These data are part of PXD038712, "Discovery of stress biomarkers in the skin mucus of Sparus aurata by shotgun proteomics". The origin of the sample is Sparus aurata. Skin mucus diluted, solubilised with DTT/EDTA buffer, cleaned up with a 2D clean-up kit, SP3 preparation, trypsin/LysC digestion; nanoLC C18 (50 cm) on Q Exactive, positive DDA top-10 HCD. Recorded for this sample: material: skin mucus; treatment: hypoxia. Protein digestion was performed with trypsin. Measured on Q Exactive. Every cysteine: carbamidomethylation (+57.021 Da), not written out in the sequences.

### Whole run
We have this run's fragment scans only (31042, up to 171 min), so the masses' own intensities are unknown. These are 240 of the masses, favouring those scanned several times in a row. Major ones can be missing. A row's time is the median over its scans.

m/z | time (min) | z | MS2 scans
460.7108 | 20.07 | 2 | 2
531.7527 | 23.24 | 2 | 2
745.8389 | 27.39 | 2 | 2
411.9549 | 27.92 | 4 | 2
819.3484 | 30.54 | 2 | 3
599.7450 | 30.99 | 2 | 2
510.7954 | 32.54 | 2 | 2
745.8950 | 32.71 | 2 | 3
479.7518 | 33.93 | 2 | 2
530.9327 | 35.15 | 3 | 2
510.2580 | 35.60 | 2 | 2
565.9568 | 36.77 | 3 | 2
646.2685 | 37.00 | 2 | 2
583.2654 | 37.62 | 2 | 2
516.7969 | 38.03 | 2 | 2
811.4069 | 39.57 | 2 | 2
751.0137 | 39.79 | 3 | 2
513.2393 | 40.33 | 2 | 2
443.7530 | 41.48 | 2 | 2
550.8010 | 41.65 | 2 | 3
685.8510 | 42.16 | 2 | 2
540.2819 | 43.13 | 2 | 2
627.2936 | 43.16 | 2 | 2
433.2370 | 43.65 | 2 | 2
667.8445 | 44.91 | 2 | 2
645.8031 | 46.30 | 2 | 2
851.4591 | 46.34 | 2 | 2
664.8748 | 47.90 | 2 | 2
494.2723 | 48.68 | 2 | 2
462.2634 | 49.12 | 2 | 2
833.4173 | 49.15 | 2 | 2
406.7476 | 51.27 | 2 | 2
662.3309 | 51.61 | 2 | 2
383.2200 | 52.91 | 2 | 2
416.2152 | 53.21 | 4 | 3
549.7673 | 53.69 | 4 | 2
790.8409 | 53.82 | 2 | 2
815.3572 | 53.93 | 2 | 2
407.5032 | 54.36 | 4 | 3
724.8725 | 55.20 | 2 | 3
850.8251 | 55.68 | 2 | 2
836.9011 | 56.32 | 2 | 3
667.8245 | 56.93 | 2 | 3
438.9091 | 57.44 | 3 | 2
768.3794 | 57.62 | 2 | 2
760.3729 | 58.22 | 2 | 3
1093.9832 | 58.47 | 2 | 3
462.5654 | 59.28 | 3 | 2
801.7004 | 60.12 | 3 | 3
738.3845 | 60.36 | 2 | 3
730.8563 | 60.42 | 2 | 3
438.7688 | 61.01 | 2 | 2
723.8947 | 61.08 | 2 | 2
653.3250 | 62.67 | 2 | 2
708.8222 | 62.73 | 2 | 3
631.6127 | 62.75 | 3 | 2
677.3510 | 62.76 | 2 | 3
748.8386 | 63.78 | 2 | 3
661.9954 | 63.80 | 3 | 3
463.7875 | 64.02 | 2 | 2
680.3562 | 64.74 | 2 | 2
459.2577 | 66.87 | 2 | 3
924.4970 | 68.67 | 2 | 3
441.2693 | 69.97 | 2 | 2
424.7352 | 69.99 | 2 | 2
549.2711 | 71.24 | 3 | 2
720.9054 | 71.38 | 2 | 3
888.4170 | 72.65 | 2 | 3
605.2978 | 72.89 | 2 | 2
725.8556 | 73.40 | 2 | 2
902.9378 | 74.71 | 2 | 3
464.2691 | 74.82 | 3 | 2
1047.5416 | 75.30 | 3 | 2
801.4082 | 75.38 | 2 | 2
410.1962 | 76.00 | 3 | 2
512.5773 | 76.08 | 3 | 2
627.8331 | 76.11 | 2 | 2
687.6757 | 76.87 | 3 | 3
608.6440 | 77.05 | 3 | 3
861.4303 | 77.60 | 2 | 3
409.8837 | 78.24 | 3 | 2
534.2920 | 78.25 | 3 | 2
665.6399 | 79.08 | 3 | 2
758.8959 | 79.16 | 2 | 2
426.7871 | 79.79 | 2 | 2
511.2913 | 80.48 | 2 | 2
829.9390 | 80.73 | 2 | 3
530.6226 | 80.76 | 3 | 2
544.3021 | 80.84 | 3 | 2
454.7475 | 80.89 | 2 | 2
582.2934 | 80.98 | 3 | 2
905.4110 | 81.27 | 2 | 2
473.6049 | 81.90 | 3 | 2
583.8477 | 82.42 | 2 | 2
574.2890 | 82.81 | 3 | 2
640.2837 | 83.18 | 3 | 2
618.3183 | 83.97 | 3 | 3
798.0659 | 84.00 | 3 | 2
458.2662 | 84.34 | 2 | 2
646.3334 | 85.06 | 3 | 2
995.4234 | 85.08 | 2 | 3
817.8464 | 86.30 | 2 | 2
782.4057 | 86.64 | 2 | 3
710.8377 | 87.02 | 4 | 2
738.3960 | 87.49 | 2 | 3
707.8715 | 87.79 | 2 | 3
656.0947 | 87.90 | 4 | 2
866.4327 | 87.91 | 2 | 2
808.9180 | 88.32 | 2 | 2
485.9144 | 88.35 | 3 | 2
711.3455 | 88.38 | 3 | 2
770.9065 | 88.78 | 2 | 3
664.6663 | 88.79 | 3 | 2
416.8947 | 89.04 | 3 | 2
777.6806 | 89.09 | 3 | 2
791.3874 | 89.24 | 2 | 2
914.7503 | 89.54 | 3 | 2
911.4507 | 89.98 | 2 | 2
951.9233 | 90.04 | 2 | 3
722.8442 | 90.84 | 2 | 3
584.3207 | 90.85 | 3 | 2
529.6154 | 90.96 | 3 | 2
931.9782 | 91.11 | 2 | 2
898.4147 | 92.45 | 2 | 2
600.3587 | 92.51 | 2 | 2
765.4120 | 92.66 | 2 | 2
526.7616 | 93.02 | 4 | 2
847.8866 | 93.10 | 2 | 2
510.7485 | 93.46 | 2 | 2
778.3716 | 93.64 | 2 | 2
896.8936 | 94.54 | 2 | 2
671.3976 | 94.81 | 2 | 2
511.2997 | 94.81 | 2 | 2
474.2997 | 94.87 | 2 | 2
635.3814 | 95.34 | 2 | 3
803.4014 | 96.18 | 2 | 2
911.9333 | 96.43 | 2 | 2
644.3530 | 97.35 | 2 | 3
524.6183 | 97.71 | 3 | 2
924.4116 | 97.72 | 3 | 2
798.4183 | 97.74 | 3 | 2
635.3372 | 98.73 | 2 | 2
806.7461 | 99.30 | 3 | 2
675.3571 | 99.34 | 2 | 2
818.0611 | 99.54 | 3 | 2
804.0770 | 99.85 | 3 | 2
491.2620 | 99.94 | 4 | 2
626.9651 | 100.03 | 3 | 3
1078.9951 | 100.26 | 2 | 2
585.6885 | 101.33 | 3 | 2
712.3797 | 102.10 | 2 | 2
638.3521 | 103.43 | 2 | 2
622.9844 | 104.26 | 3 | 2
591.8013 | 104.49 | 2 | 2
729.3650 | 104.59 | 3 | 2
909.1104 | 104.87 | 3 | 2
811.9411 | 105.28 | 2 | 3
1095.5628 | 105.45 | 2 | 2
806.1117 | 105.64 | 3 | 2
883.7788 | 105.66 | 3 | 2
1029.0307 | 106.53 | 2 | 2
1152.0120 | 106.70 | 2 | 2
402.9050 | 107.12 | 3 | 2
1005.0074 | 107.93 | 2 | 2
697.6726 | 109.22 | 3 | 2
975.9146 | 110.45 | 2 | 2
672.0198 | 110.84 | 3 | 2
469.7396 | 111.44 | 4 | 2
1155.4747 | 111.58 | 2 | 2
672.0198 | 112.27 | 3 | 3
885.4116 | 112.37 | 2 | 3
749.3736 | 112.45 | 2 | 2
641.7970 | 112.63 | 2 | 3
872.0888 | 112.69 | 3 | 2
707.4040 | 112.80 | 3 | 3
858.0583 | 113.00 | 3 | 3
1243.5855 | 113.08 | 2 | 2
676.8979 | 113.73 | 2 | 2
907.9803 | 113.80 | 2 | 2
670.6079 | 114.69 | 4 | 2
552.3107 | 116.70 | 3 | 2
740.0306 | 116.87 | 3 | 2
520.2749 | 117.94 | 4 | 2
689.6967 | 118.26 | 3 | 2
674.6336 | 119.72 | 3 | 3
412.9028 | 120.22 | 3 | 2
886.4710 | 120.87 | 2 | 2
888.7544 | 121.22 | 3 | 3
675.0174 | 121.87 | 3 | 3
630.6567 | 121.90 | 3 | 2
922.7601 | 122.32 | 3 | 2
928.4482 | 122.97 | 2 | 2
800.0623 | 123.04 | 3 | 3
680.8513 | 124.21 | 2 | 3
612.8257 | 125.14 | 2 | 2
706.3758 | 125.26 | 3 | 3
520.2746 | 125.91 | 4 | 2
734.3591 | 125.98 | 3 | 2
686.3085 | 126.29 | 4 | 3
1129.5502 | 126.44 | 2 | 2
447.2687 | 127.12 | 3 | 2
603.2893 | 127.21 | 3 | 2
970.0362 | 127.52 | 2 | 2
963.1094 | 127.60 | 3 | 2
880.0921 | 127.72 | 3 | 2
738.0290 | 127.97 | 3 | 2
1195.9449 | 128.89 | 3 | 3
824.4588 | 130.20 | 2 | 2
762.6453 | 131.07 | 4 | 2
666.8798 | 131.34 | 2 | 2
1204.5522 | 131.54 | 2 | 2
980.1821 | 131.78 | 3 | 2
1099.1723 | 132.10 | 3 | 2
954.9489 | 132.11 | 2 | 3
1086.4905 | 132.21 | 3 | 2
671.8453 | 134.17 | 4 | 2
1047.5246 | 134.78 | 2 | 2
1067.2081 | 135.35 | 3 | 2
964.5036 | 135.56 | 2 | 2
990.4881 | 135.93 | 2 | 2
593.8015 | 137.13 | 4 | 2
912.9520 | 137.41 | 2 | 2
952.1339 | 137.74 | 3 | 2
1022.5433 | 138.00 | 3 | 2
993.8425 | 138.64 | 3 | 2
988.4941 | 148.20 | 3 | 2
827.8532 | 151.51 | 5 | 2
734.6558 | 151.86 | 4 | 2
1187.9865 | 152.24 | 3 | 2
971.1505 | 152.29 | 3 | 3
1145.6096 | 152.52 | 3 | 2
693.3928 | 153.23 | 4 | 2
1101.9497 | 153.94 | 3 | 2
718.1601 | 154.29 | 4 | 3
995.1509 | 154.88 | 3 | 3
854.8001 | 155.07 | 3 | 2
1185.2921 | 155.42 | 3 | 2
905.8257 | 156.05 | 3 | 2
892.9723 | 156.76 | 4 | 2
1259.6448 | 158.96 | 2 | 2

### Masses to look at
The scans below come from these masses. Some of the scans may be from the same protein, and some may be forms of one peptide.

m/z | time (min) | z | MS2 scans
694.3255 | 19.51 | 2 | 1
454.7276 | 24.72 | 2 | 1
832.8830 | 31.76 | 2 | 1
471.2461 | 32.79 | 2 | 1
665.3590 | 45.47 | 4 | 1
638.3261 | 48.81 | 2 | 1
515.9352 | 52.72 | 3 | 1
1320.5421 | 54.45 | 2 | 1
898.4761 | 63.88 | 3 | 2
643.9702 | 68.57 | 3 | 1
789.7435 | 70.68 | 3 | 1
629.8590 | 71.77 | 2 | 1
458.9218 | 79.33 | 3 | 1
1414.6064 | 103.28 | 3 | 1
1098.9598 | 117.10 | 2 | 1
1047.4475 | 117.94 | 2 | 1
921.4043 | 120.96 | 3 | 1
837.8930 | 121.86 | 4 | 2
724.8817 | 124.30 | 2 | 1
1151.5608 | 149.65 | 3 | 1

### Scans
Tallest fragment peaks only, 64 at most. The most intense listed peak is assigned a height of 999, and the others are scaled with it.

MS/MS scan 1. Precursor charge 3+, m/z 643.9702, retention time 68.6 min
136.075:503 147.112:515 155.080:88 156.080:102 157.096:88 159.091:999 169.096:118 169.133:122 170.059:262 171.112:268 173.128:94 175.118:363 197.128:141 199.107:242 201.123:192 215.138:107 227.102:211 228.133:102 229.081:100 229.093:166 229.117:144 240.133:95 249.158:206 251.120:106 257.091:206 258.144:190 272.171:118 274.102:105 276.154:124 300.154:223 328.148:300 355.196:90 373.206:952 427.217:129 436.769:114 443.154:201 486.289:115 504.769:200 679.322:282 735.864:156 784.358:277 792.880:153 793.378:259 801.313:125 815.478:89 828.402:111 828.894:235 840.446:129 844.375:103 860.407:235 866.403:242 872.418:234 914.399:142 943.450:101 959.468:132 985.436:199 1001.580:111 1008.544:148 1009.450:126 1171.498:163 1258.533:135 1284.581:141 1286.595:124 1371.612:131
Peak assignments: 159.09 (immonium W); 373.21 (y3); 147.11 (y1); 679.32 (y11++); 793.38 (y13++); 828.89 (y14++); 872.42 (y15++); 300.15 (int(ADL)); 258.14 (y2-H2O); 735.86 (y12++); 801.31 (int(PERECE)); 1286.60 (y10); 276.15 (y2); 486.29 (y4); 274.10 (int(SAD)); 355.20 (y3-H2O)
Sequence: WSADLAPERECEIPEK [probable]
Source protein: EMAP like 3 (EML3, A0A671X4D2)

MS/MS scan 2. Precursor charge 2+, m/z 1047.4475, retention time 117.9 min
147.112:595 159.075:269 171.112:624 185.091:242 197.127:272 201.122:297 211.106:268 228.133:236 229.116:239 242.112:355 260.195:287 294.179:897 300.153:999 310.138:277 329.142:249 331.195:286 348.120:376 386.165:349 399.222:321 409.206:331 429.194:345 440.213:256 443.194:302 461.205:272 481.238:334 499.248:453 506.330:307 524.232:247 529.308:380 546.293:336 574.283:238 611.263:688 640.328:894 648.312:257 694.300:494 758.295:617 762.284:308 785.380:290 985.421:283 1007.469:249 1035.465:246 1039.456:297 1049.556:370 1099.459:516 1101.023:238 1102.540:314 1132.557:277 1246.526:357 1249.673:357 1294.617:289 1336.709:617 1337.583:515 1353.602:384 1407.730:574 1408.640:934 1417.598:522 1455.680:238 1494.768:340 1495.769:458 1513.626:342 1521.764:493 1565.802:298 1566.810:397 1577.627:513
Peak assignments: 294.18 (y2); 611.26 (y5); 758.30 (y6); 147.11 (y1); 1417.60 (y12); 1099.46 (y9); 1577.63 (y13); 694.30 (y6-CH4SO); 499.25 (b6-H2O); 1353.60 (y12-CH4SO); 1246.53 (y10); 242.11 (b3-H2O); 386.17 (b5-H2O); 1513.63 (y13-CH4SO); 409.21 (y3); 985.42 (y8); 159.08 (b2); 329.14 (b4-H2O); 524.23 (y4); 1035.47 (y9-CH4SO)
Sequence: GTTSGLCGNFNNIM[Oxidation]SDDFK [secure]
Source protein: VWFD domain-containing protein (A0A671UB16)
Looks chimeric with: AVEVEASASSLNTNDVFVLK/2 at m/z 1047.05, with 171.11 (b2); 260.20 (y2); 300.15 (b3); 399.22 (b4); 506.33 (y4); 1049.56 (y9); 1249.67 (y11); 1336.71 (y12); 1407.73 (y13); 1494.77 (y14); 1565.80 (y15)

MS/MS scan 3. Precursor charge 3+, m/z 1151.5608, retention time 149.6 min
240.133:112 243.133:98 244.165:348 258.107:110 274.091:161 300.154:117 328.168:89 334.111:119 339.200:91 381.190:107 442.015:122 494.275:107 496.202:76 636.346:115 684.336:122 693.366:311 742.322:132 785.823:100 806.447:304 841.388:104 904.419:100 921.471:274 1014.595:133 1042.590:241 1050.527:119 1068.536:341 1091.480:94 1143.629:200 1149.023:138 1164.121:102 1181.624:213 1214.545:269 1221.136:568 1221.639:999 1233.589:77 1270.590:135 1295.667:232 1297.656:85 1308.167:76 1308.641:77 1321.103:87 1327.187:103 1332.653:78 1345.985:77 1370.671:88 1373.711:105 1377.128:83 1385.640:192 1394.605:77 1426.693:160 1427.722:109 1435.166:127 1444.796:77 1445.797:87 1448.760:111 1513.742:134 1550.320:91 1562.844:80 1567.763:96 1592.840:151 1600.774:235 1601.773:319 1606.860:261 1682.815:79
Peak assignments: 1068.54 (y9); 1601.77 (y14 13C); 693.37 (y6); 806.45 (y7); 921.47 (y8); 1600.77 (y14); 1295.67 (y11); 1181.62 (y10); 1426.69 (y12); 1513.74 (y13); 1050.53 (y9-H2O); 300.15 (int(ALD)); 636.35 (y5); 1567.76 (b14); 1682.82 (b15)
Sequence: GFGFIEYEKPQSALDAVSSMNLFDLGGQYLR [probable]
Source protein: Poly-U binding splicing factor b (PUF60, A0A671XYB3)

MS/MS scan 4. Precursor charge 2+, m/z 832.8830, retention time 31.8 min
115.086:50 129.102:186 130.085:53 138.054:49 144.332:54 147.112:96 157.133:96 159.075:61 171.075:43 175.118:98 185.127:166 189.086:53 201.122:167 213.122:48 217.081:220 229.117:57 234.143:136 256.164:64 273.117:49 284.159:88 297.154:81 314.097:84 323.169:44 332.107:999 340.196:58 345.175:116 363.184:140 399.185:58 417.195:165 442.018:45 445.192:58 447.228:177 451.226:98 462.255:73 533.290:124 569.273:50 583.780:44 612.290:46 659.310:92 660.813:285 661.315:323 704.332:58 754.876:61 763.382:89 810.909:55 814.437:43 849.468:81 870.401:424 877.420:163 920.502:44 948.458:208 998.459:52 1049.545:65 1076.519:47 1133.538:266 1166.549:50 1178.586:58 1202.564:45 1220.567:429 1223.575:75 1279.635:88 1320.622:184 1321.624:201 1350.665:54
Peak assignments: 332.11 (b3); 1220.57 (y12); 1133.54 (y11); 217.08 (b2); 948.46 (y9); 129.10 (y1-H2O); 201.12 (int(IS)); 417.20 (a4); 877.42 (y8); 363.18 (y3); 234.14 (y2); 533.29 (y5); 345.18 (y3-H2O); 147.11 (y1); 763.38 (y7); 314.10 (b3-H2O); 462.26 (y4); 445.19 (b4); 229.12 (int(DI)); 189.09 (a2); 130.09 (y1-NH3); 273.12 (int(SGQ)); 1076.52 (y10); 1202.56 (y12-H2O)
Sequence: TDDISGQANTEAVESK [secure]
Source protein: Poly(A)-specific ribonuclease PARN (PARN, A0A671TQS3)

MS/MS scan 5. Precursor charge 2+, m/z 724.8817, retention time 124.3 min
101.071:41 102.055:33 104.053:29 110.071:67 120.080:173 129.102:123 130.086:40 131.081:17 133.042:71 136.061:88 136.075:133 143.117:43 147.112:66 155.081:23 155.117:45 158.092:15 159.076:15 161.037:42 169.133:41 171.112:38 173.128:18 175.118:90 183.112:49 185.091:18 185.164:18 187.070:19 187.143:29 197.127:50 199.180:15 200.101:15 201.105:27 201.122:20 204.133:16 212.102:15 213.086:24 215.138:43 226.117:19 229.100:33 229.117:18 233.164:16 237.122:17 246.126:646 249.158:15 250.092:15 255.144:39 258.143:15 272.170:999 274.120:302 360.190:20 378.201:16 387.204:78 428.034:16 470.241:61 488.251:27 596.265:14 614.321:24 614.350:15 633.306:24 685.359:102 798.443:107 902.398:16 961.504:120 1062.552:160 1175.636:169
Peak assignments: 272.17 (y2); 246.13 (a2); 274.12 (b2); 1175.64 (y10); 1062.55 (b9); 136.08 (immonium Y); 961.50 (y8); 798.44 (y7); 685.36 (y6); 175.12 (y1); 387.20 (b3); 133.04 (a1); 470.24 (b4-H2O); 197.13 (int(LT-H2O)); 215.14 (int(LT)); 101.07 (immonium Q); 255.14 (y2-NH3); 187.14 (int(LT-CO)); 488.25 (b4); 213.09 (int(DP)); 614.32 (y5); 633.31 (b5-H2O); 360.19 (int(LTY-H2O)); 185.09 (int(DP-CO)); 378.20 (int(LTY)); 158.09 (y1-NH3); 200.10 (int(AQ))
Sequence: CILTYLAQVDPR [secure]
Source protein: START domain-containing protein 10 (STARD10, A0A671VT45)

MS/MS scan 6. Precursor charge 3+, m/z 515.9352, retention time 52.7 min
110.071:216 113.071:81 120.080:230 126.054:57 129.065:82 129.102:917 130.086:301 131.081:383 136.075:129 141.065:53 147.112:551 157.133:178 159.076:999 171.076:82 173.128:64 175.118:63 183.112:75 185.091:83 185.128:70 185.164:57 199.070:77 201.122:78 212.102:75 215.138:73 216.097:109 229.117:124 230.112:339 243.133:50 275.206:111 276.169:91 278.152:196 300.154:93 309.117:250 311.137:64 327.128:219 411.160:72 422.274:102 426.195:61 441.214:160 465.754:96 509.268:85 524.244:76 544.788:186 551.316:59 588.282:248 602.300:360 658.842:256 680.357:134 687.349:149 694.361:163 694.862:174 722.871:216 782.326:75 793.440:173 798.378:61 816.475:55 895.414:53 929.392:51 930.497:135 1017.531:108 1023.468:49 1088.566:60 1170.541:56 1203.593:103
Peak assignments: 159.08 (b2); 129.10 (y1-H2O); 147.11 (y1); 131.08 (a2); 602.30 (y10++); 230.11 (b3); 130.09 (y1-NH3); 658.84 (y11++); 120.08 (immonium F); 110.07 (immonium H); 722.87 (y13++); 544.79 (y9++); 157.13 (int(AL-CO)); 694.86 (y12++ 13C); 793.44 (y6); 694.36 (y12++); 930.50 (y7); 680.36 (y5); 229.12 (int(LD)); 275.21 (y2); 1017.53 (y8); 1203.59 (y10); 422.27 (y3); 465.75 (y7++); 300.15 (int(ALD)); 276.17 (int(FK)); 509.27 (y8++); 129.07 (int(GA)); 201.12 (int(LD-CO)); 212.10 (b3-H2O); 215.14 (int(LE-CO)); 411.16 (int(DASH)); 185.13 (int(AL)); 1088.57 (y9); 551.32 (y4); 141.07 (b2-H2O); 243.13 (int(LE))
Sequence: TGALDASHLEEFKK [secure]
Source protein: Uncharacterized LOC115581582 (LOC115581582, A0A671THP2)

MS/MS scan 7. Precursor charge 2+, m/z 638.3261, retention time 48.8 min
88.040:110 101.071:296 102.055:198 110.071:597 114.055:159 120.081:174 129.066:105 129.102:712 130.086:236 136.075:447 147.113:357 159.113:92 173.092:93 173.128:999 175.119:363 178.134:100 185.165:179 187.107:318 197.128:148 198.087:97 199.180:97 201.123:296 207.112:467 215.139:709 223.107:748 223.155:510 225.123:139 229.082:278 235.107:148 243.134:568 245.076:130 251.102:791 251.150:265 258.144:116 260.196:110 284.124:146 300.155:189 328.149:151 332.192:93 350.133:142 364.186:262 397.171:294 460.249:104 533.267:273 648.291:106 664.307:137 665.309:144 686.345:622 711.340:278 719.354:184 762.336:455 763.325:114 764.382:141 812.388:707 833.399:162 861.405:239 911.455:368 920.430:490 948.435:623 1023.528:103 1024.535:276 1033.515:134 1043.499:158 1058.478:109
Peak assignments: 129.10 (y1-H2O); 215.14 (a2); 243.13 (b2); 920.43 (y9); 147.11 (y1); 130.09 (y1-NH3); 102.06 (a1); 719.35 (y7); 833.40 (y8); 225.12 (b2-H2O); 1033.52 (y10); 258.14 (y2-H2O); 88.04 (immonium D)
Sequence: ELISNGSDALEK [uncertain]
Source protein: Heat shock protein 75 kDa, mitochondrial (TRAP1, A0A671Y389), if the peptide is right
Looks chimeric with: SFDELPENAQK/2 at m/z 639.30, with 235.11 (b2); 350.13 (b3); 460.25 (y4); 686.35 (y6); 1043.50 (y9)

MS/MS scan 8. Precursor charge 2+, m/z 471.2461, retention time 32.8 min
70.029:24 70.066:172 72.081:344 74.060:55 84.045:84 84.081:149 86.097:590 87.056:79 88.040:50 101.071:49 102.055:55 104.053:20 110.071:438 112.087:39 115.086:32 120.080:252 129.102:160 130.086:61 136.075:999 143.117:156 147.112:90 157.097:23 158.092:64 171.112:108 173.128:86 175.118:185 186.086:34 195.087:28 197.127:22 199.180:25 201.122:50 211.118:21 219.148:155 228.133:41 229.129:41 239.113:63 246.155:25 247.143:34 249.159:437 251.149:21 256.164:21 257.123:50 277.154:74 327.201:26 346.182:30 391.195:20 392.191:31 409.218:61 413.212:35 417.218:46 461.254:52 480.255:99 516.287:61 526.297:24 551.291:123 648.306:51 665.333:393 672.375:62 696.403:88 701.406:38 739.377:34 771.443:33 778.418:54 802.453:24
Peak assignments: 136.08 (immonium Y); 86.10 (immonium L/I); 249.16 (a2); 665.33 (y6); 175.12 (y1); 551.29 (y5); 480.26 (y4); 87.06 (immonium N); 277.15 (b2); 158.09 (y1-NH3); 409.22 (y3); 778.42 (y7); 648.31 (y6-NH3); 257.12 (int(NAA)); 228.13 (int(LN)); 229.13 (y2-NH3); 112.09 (immonium R-NH3); 186.09 (int(NA)); 392.19 (y3-NH3); 246.16 (y2); 391.20 (b3)
Sequence: YLNAAYAR [secure]
Source protein: Chloride intracellular channel protein (CLIC1, A0A671WYM6)

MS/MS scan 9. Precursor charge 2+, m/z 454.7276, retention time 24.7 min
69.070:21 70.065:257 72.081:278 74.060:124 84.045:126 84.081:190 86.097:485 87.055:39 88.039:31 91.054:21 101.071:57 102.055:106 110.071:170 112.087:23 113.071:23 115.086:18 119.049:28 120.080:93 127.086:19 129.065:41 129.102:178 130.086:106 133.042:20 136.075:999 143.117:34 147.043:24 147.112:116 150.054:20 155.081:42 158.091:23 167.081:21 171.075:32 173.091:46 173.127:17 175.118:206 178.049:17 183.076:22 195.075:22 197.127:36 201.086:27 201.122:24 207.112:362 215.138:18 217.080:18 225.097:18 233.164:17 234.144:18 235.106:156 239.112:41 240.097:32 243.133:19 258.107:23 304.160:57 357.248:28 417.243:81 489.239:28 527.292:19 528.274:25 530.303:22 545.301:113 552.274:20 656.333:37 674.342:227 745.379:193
Peak assignments: 136.08 (immonium Y); 86.10 (immonium L/I); 207.11 (a2); 674.34 (y5); 175.12 (y1); 745.38 (y6); 235.11 (b2); 84.05 (immonium E-H2O); 545.30 (y4); 102.06 (immonium E); 417.24 (y3); 101.07 (immonium Q); 304.16 (y2); 173.09 (int(AE-CO)); 656.33 (y5-H2O); 240.10 (int(EQ-H2O)); 201.09 (int(AE)); 528.27 (y4-NH3); 158.09 (y1-NH3); 112.09 (immonium R-NH3); 258.11 (int(EQ)); 183.08 (int(AE-H2O)); 527.29 (y4-H2O); 243.13 (int(LE)); 215.14 (int(LE-CO))
Sequence: YAEQLER [secure]
Source protein: Interferon-induced protein 35 (IFI35, A0A671X926)

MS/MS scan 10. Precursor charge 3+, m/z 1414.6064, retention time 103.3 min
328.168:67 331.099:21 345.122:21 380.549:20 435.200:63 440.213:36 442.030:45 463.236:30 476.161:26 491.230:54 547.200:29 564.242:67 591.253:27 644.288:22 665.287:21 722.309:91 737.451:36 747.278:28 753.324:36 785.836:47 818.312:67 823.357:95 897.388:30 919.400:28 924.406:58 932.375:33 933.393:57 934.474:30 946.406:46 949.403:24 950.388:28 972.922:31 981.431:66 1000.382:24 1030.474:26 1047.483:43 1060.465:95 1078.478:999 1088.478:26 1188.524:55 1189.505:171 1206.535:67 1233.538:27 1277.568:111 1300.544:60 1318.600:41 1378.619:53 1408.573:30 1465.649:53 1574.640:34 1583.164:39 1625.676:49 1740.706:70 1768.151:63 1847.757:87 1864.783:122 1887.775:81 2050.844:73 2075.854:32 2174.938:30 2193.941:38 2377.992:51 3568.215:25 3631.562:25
Peak assignments: 1078.48 (y10); 1189.51 (y21++); 1864.78 (b19); 1277.57 (y12); 823.36 (y7); 1060.47 (y10-H2O); 722.31 (y6); 1847.76 (b19-NH3); 1887.78 (y17); 2050.84 (y18); 1740.71 (y16); 564.24 (y4); 1206.54 (y11); 328.17 (int(PMV)); 981.43 (y9); 435.20 (y3); 1300.54 (b25-NH3++); 924.41 (y8); 1188.52 (y11-H2O); 491.23 (int(PMVY)); 1465.65 (y14); 1378.62 (y13); 2377.99 (y21); 1625.68 (y15); 1047.48 (b11); 1318.60 (b14); 440.21 (b5-NH3); 753.32 (int(PMVYFD)); 2075.85 (b21-NH3); 2174.94 (b22-NH3); 547.20 (int(PSCMA)); 476.16 (int(PSCM)); 665.29 (y5); 345.12 (int(PSC))
Sequence: QGALSCSGGTKPSSPSCMAPMVYFDCSTAQPGTTGTECQK [secure]
Source protein: VWFD domain-containing protein (A0A671UB16)

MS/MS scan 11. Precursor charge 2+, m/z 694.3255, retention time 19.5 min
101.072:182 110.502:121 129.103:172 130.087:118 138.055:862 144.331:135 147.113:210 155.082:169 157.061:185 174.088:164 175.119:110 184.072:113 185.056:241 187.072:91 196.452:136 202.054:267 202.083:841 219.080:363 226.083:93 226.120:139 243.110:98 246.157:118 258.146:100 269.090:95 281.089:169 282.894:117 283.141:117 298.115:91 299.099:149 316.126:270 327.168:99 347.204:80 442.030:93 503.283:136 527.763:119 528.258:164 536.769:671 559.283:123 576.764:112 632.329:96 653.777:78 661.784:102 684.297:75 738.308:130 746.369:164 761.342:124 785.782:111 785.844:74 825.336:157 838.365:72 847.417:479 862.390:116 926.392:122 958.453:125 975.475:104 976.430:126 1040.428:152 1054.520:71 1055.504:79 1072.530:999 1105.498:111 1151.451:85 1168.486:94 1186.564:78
Peak assignments: 1072.53 (y9); 202.08 (b2); 536.77 (y9++); 847.42 (y7); 316.13 (b3); 185.06 (b2-NH3); 147.11 (y1); 101.07 (immonium Q); 129.10 (y1-H2O); 746.37 (y6); 174.09 (a2); 528.26 (y9-NH3++); 299.10 (b3-NH3); 226.12 (int(PQ)); 503.28 (y4); 958.45 (y8-NH3); 527.76 (y9-H2O++); 130.09 (y1-NH3); 184.07 (b2-H2O); 975.48 (y8); 258.15 (y2-H2O); 327.17 (int(PQT)); 632.33 (y5); 298.12 (b3-H2O); 1055.50 (y9-NH3); 1186.56 (y10); 684.30 (int(PQTNEN)); 1054.52 (y9-H2O)
Sequence: NSNPQTNENLEK [secure]
Source protein: Chloride intracellular channel protein (CLIC1, A0A671WYM6)
Looks chimeric with: AM[Oxidation]QNTSDM[Oxidation]ETAR/2 at m/z 693.78, with 175.12 (y1); 219.08 (b2); 246.16 (y2); 347.20 (y3); 738.31 (y6); 926.39 (y8); 1040.43 (y9); 1168.49 (y10)

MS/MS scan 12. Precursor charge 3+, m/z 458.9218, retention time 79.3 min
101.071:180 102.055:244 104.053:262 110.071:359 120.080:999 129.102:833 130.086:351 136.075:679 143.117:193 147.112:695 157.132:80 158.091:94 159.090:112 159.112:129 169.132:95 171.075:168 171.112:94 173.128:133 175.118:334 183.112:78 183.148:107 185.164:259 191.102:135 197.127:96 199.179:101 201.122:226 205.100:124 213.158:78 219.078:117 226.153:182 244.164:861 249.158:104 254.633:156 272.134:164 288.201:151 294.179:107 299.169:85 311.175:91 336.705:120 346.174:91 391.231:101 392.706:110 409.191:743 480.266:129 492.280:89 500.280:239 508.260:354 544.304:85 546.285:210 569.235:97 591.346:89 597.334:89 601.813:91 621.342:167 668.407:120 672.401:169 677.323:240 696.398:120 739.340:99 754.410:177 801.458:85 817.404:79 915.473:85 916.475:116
Peak assignments: 120.08 (immonium F); 244.16 (y2); 129.10 (y1-H2O); 409.19 (b3); 147.11 (y1); 136.08 (immonium Y); 110.07 (immonium H); 508.26 (b4); 130.09 (y1-NH3); 185.16 (int(VL-CO)); 201.12 (int(VT)); 226.15 (y2-H2O); 754.41 (y6); 621.34 (b5); 272.13 (b2); 254.63 (b4++); 173.13 (int(VT-CO)); 480.27 (a4); 205.10 (b3++); 392.71 (b6++); 391.23 (y3); 311.18 (b5++); 346.17 (int(TFP)); 591.35 (y5); 492.28 (y4); 213.16 (int(VL)); 183.11 (int(VT-H2O))
Sequence: RDHVLYVTFPK [secure]
Source protein: Poly(A)-specific ribonuclease PARN (PARN, A0A671TQS3)

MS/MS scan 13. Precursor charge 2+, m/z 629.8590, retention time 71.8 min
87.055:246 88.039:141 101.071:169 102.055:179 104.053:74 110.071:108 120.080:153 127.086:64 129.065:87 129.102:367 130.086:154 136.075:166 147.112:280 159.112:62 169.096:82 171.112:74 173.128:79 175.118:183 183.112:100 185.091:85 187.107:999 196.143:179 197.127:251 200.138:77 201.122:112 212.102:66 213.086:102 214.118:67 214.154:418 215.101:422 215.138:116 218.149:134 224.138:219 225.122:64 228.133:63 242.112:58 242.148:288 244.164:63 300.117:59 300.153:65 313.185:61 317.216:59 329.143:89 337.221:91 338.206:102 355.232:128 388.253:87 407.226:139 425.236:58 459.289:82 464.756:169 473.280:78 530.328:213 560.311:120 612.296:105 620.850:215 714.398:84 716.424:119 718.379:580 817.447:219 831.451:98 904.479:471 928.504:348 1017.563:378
Peak assignments: 718.38 (y7); 904.48 (y9); 214.15 (a2); 1017.56 (y10); 242.15 (b2); 817.45 (y8); 224.14 (b2-H2O); 620.85 (precursor-H2O++); 175.12 (y1); 101.07 (a1); 355.23 (b3); 560.31 (y5); 338.21 (b3-NH3); 337.22 (b3-H2O); 473.28 (y4); 225.12 (b2-NH3); 425.24 (b4-NH3)
Sequence: QLLSVSASGLQR [secure]
Source protein: Nucleoporin 58 (NUP58, A0A671VUZ2)

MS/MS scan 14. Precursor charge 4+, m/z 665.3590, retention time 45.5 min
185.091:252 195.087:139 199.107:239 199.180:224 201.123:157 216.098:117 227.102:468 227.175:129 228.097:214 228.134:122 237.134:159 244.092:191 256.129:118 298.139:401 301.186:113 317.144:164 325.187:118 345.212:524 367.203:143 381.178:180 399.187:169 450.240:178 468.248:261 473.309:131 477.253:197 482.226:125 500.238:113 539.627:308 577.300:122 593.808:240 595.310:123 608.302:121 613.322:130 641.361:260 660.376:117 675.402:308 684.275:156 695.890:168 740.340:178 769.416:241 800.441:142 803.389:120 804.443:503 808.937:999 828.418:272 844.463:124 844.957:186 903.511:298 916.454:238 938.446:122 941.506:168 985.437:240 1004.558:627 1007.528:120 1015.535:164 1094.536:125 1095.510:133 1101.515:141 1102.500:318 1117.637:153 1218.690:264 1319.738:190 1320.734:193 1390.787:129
Peak assignments: 808.94 (y15++); 1004.56 (y9); 345.21 (y3); 804.44 (y7); 227.10 (int(PE)); 298.14 (int(APE)); 539.63 (y15+++); 675.40 (y6); 903.51 (y8); 1218.69 (y11); 641.36 (b7); 769.42 (b8); 199.11 (int(PT)); 228.10 (b3-H2O); 477.25 (b10-H2O++); 1320.73 (y12 13C); 1319.74 (y12); 399.19 (int(TAPE)); 695.89 (y13++); 317.14 (b4); 201.12 (int(TV)); 1117.64 (y10); 473.31 (y4); 844.46 (y16++); 228.13 (int(VQ)); 325.19 (int(PVQ)); 660.38 (y12++); 301.19 (int(TAK))
Sequence: GSTAKPVQTTAPEATTLTVETTKPTK [secure]
Source protein: VWFD domain-containing protein (A0A671UB16)

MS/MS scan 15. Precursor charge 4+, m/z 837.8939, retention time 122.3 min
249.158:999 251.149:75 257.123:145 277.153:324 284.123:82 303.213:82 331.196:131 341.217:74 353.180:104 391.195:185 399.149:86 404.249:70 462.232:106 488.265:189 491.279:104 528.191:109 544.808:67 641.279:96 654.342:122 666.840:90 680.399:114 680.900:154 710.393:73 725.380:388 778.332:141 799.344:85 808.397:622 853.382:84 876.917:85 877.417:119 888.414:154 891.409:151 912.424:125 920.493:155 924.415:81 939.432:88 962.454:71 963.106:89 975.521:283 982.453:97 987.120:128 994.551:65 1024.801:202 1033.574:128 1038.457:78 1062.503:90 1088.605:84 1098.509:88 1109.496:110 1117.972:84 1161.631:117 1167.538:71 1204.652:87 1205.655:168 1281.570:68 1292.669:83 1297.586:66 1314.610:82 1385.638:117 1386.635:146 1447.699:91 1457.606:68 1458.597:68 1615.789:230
Peak assignments: 249.16 (a2); 808.40 (y15++); 725.38 (y7); 277.15 (b2); 975.52 (y9); 1615.79 (y15); 1024.80 (y28+++); 488.27 (y9++); 391.20 (b3); 888.41 (y16++); 1386.64 (b12 13C); 257.12 (int(NAA)); 654.34 (y6); 1385.64 (b12); 528.19 (int(PADDE)); 462.23 (b4); 491.28 (y5); 982.45 (y18++); 641.28 (int(PADDEI)); 1447.70 (y13); 666.84 (y12++); 1062.50 (y29+++); 963.11 (y26+++); 939.43 (y25+++); 399.15 (int(PADD)); 1088.61 (y10); 1314.61 (b11); 284.12 (int(PAD)); 251.15 (int(IH)); 1167.54 (b10); 404.25 (y4); 544.81 (y10++); 1297.59 (b11-NH3)
Sequence: YLNAAYARDEFASTCPADDEIHIAYSSVAK [secure]
Source protein: Chloride intracellular channel protein (CLIC1, A0A671WYM6)

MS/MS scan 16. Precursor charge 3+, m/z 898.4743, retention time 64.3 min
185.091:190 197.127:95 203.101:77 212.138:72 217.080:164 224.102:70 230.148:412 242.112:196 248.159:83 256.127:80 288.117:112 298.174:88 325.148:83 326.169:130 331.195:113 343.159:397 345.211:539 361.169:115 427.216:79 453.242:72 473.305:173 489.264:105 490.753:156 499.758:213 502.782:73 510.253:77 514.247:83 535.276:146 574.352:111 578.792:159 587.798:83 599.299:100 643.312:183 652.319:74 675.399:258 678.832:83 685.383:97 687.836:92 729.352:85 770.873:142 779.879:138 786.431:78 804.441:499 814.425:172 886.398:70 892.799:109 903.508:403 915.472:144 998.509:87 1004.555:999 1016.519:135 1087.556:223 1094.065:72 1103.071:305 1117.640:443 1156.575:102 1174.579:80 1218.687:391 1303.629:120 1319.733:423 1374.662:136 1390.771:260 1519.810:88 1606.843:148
Peak assignments: 1004.56 (y9); 345.21 (y3); 804.44 (y7); 1117.64 (y10); 1319.73 (y12); 230.15 (y2-H2O); 903.51 (y8); 343.16 (b4-H2O); 1218.69 (y11); 1103.07 (y21++); 1390.77 (y13); 675.40 (y6); 1087.56 (b11); 499.76 (b10-H2O++); 242.11 (b3-H2O); 185.09 (int(TT-H2O)); 643.31 (b13-H2O++); 473.31 (y4); 814.43 (b8); 217.08 (int(SE)); 578.79 (b12-H2O++); 1606.84 (y15); 535.28 (b11-H2O++); 915.47 (b9); 779.88 (b16-H2O++); 1374.66 (b14); 1016.52 (b10); 326.17 (int(PVE)); 1303.63 (b13); 361.17 (b4); 331.20 (int(TTK)); 288.12 (int(ASE)); 574.35 (y5); 892.80 (precursor-NH3+++); 489.26 (b5); 1156.58 (b12-H2O); 599.30 (int(PVETTA)); 685.38 (b7); 197.13 (int(PV)); 687.84 (b14++); 1519.81 (y14); 998.51 (b10-H2O); 729.35 (b15-H2O++); 248.16 (y2); 587.80 (b12++); 678.83 (b14-H2O++); 1174.58 (b12); 427.22 (int(PVET)); 786.43 (y7-H2O); 203.10 (int(TT)); 652.32 (b13++); 502.78 (y9++); 1094.07 (y21-H2O++)
Sequence: GTTTKPVETTASEATTLTVETTKPTK [secure]
Source protein: VWFD domain-containing protein (A0A671UB16)

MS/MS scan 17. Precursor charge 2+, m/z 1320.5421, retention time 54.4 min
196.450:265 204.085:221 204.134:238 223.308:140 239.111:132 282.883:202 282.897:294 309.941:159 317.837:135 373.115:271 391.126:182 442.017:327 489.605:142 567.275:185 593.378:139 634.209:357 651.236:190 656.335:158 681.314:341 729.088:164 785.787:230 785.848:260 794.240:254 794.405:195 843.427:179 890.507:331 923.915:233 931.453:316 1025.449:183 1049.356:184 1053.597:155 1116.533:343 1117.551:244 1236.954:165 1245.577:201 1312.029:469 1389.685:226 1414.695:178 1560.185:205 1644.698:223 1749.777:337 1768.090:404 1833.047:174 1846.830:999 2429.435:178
Peak assignments: 1846.83 (y18); 1312.03 (precursor-NH3++); 634.21 (b5); 1116.53 (y11); 681.31 (y6); 1749.78 (y17); 931.45 (y8); 373.12 (b3-H2O); 794.24 (b6); 204.13 (y2); 923.92 (y18++); 1245.58 (y12); 794.41 (y7); 567.28 (y5); 1049.36 (b9); 391.13 (b3)
Sequence: CTEENCPGTCSVEGGAHINTFDGK [secure]
Source protein: VWFD domain-containing protein (A0A671UB16)

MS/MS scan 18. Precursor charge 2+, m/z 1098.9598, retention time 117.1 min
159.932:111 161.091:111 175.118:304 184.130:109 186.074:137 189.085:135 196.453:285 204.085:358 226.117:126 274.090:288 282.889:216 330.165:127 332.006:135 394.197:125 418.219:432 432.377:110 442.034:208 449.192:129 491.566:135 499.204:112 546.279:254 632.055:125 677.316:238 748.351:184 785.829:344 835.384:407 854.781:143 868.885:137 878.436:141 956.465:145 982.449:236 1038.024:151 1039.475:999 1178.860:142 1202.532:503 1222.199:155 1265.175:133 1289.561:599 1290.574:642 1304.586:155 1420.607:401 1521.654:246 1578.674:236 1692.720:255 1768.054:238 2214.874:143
Peak assignments: 1039.48 (y9); 1290.57 (y11 13C); 1289.56 (y11); 1202.53 (y10); 418.22 (y3); 835.38 (y7); 1420.61 (y12); 175.12 (y1); 1692.72 (y15); 546.28 (y4); 1521.65 (y13); 677.32 (y5); 982.45 (y8); 1578.67 (y14); 748.35 (y6); 189.09 (b2); 161.09 (a2)
Sequence: TSSDGGNGTMSYGFSAMQGWR [secure]
Source protein: Protein phosphatase 1G (PPM1G, A0A671YMP4)

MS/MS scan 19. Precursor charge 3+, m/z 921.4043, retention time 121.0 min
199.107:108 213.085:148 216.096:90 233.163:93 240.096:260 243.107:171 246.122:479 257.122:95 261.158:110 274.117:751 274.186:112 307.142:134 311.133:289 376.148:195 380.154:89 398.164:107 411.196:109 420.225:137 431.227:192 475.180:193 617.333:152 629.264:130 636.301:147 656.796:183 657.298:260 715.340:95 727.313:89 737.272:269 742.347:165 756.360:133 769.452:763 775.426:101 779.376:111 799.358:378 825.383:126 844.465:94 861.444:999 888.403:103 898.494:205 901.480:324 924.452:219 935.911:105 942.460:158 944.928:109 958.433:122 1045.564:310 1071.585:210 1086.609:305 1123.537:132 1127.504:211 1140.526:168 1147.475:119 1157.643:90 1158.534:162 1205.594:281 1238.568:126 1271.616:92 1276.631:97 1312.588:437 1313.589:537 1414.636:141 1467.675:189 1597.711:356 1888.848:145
Peak assignments: 861.44 (y7); 799.36 (y13++); 1597.71 (y13); 311.13 (b3-NH3); 737.27 (int(PDFDFD)); 240.10 (b2-NH3); 475.18 (int(PDFD)); 431.23 (y7++); 636.30 (y5); 420.23 (y3); 307.14 (y2); 1123.54 (y9); 1238.57 (y10); 1147.48 (b11-H2O); 398.16 (b4-NH3); 935.91 (y16++); 257.12 (b2); 715.34 (int(PKTDLC)); 727.31 (b7-H2O)
Sequence: QQASCLGFSGEPDFDFDPKTDLCK [probable]
Source protein: Uncharacterized LOC115580777 (LOC115580779, A0A671W0E8)
Looks chimeric with: AYHEQLTVSEITNACFEPANQLVK/3 at m/z 921.45, with 629.26 (b5); 742.35 (b6); 769.45 (y7); 898.49 (y8); 942.46 (b8); 1045.56 (y9); 1158.53 (b10); 1205.59 (y10); 1271.62 (b11); 1276.63 (y11)

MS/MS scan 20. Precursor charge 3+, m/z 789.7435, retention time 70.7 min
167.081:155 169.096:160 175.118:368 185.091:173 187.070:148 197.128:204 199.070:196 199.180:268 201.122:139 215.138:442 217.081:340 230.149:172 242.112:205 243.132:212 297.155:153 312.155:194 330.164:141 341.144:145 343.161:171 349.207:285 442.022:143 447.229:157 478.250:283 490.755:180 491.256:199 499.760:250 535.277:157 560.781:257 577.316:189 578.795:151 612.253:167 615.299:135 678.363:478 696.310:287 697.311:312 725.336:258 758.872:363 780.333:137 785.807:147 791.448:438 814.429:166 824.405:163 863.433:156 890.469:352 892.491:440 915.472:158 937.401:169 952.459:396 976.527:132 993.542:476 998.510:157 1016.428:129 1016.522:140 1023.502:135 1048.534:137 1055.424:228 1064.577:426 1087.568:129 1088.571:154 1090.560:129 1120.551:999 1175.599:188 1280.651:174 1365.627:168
Relative to scan 16, the neutral mass is about 326.19 Da lighter. Shared peaks include that scan's b8, b9, b10 and b11. Shifted by that mass: that scan's y6 to 349.21 (y3 here), y7 to 478.25 (y4 here), y8 to 577.32 (y5 here), y9 to 678.36 (y6 here), y10 to 791.45 (y7 here).
Peak assignments: 678.36 (y6); 993.54 (y9); 892.49 (y8); 791.45 (y7); 1064.58 (y10); 349.21 (y3); 478.25 (y4); 499.76 (b10-H2O++); 242.11 (b3-H2O); 312.16 (int(VET-H2O)); 577.32 (y5); 1175.60 (y11-H2O); 1280.65 (y12); 230.15 (y2-H2O); 343.16 (b4-H2O); 814.43 (b8); 915.47 (b9); 998.51 (b10-H2O); 535.28 (b11-H2O++); 1088.57 (b11 13C); 578.80 (b12-H2O++); 330.16 (int(VET)); 1016.52 (b10); 1087.57 (b11)
Sequence: GTTTKPVETTASEATTLTVETTK [secure]
Source protein: VWFD domain-containing protein (A0A671UB16)

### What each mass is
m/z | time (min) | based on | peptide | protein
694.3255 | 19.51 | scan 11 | NSNPQTNENLEK | CLIC1
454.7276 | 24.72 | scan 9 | YAEQLER | IFI35
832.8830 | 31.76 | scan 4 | TDDISGQANTEAVESK | PARN
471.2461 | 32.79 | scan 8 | YLNAAYAR | CLIC1
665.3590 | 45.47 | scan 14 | GSTAKPVQTTAPEATTLTVETTKPTK | VWFD domain-containing protein (A0A671UB16)
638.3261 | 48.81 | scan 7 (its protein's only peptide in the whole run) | ELISNGSDALEK (uncertain) | TRAP1, if the peptide is right (rests on one peptide)
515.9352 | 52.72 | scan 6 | TGALDASHLEEFKK | Uncharacterized LOC115581582 (A0A671THP2)
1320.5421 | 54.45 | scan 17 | CTEENCPGTCSVEGGAHINTFDGK | VWFD domain-containing protein (A0A671UB16)
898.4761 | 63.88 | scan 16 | GTTTKPVETTASEATTLTVETTKPTK | VWFD domain-containing protein (A0A671UB16)
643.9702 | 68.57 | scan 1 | WSADLAPERECEIPEK | EML3
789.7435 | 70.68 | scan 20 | GTTTKPVETTASEATTLTVETTK | VWFD domain-containing protein (A0A671UB16)
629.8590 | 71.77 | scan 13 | QLLSVSASGLQR | NUP58
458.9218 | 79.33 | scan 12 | RDHVLYVTFPK | PARN
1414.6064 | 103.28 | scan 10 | QGALSCSGGTKPSSPSCMAPMVYFDCSTAQPGTTGTECQK | VWFD domain-containing protein (A0A671UB16)
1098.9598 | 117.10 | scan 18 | TSSDGGNGTMSYGFSAMQGWR | PPM1G
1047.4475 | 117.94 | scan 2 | GTTSGLCGNFNNIM[Oxidation]SDDFK | VWFD domain-containing protein (A0A671UB16)
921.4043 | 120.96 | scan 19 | QQASCLGFSGEPDFDFDPKTDLCK | Uncharacterized LOC115580777 (A0A671W0E8)
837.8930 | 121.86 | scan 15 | YLNAAYARDEFASTCPADDEIHIAYSSVAK | CLIC1
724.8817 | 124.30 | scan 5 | CILTYLAQVDPR | STARD10
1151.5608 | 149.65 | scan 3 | GFGFIEYEKPQSALDAVSSMNLFDLGGQYLR | PUF60

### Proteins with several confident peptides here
- Scans 2, 10, 14, 16, 17 and 20: 6 peptides of VWFD domain-containing protein (A0A671UB16). These scans cover residues 324-347, 447-465, 668-707, 1334-1359 and 1413-1438 of its 1468 residues.
- Scans 4 and 12: 2 peptides of Poly(A)-specific ribonuclease PARN (PARN, A0A671TQS3). These scans cover residues 444-454 and 592-607 of its 691 residues.
- Scans 8, 11 and 15: 3 peptides of Chloride intracellular channel protein (CLIC1, A0A671WYM6). These scans cover residues 121-132 and 210-239 of its 244 residues.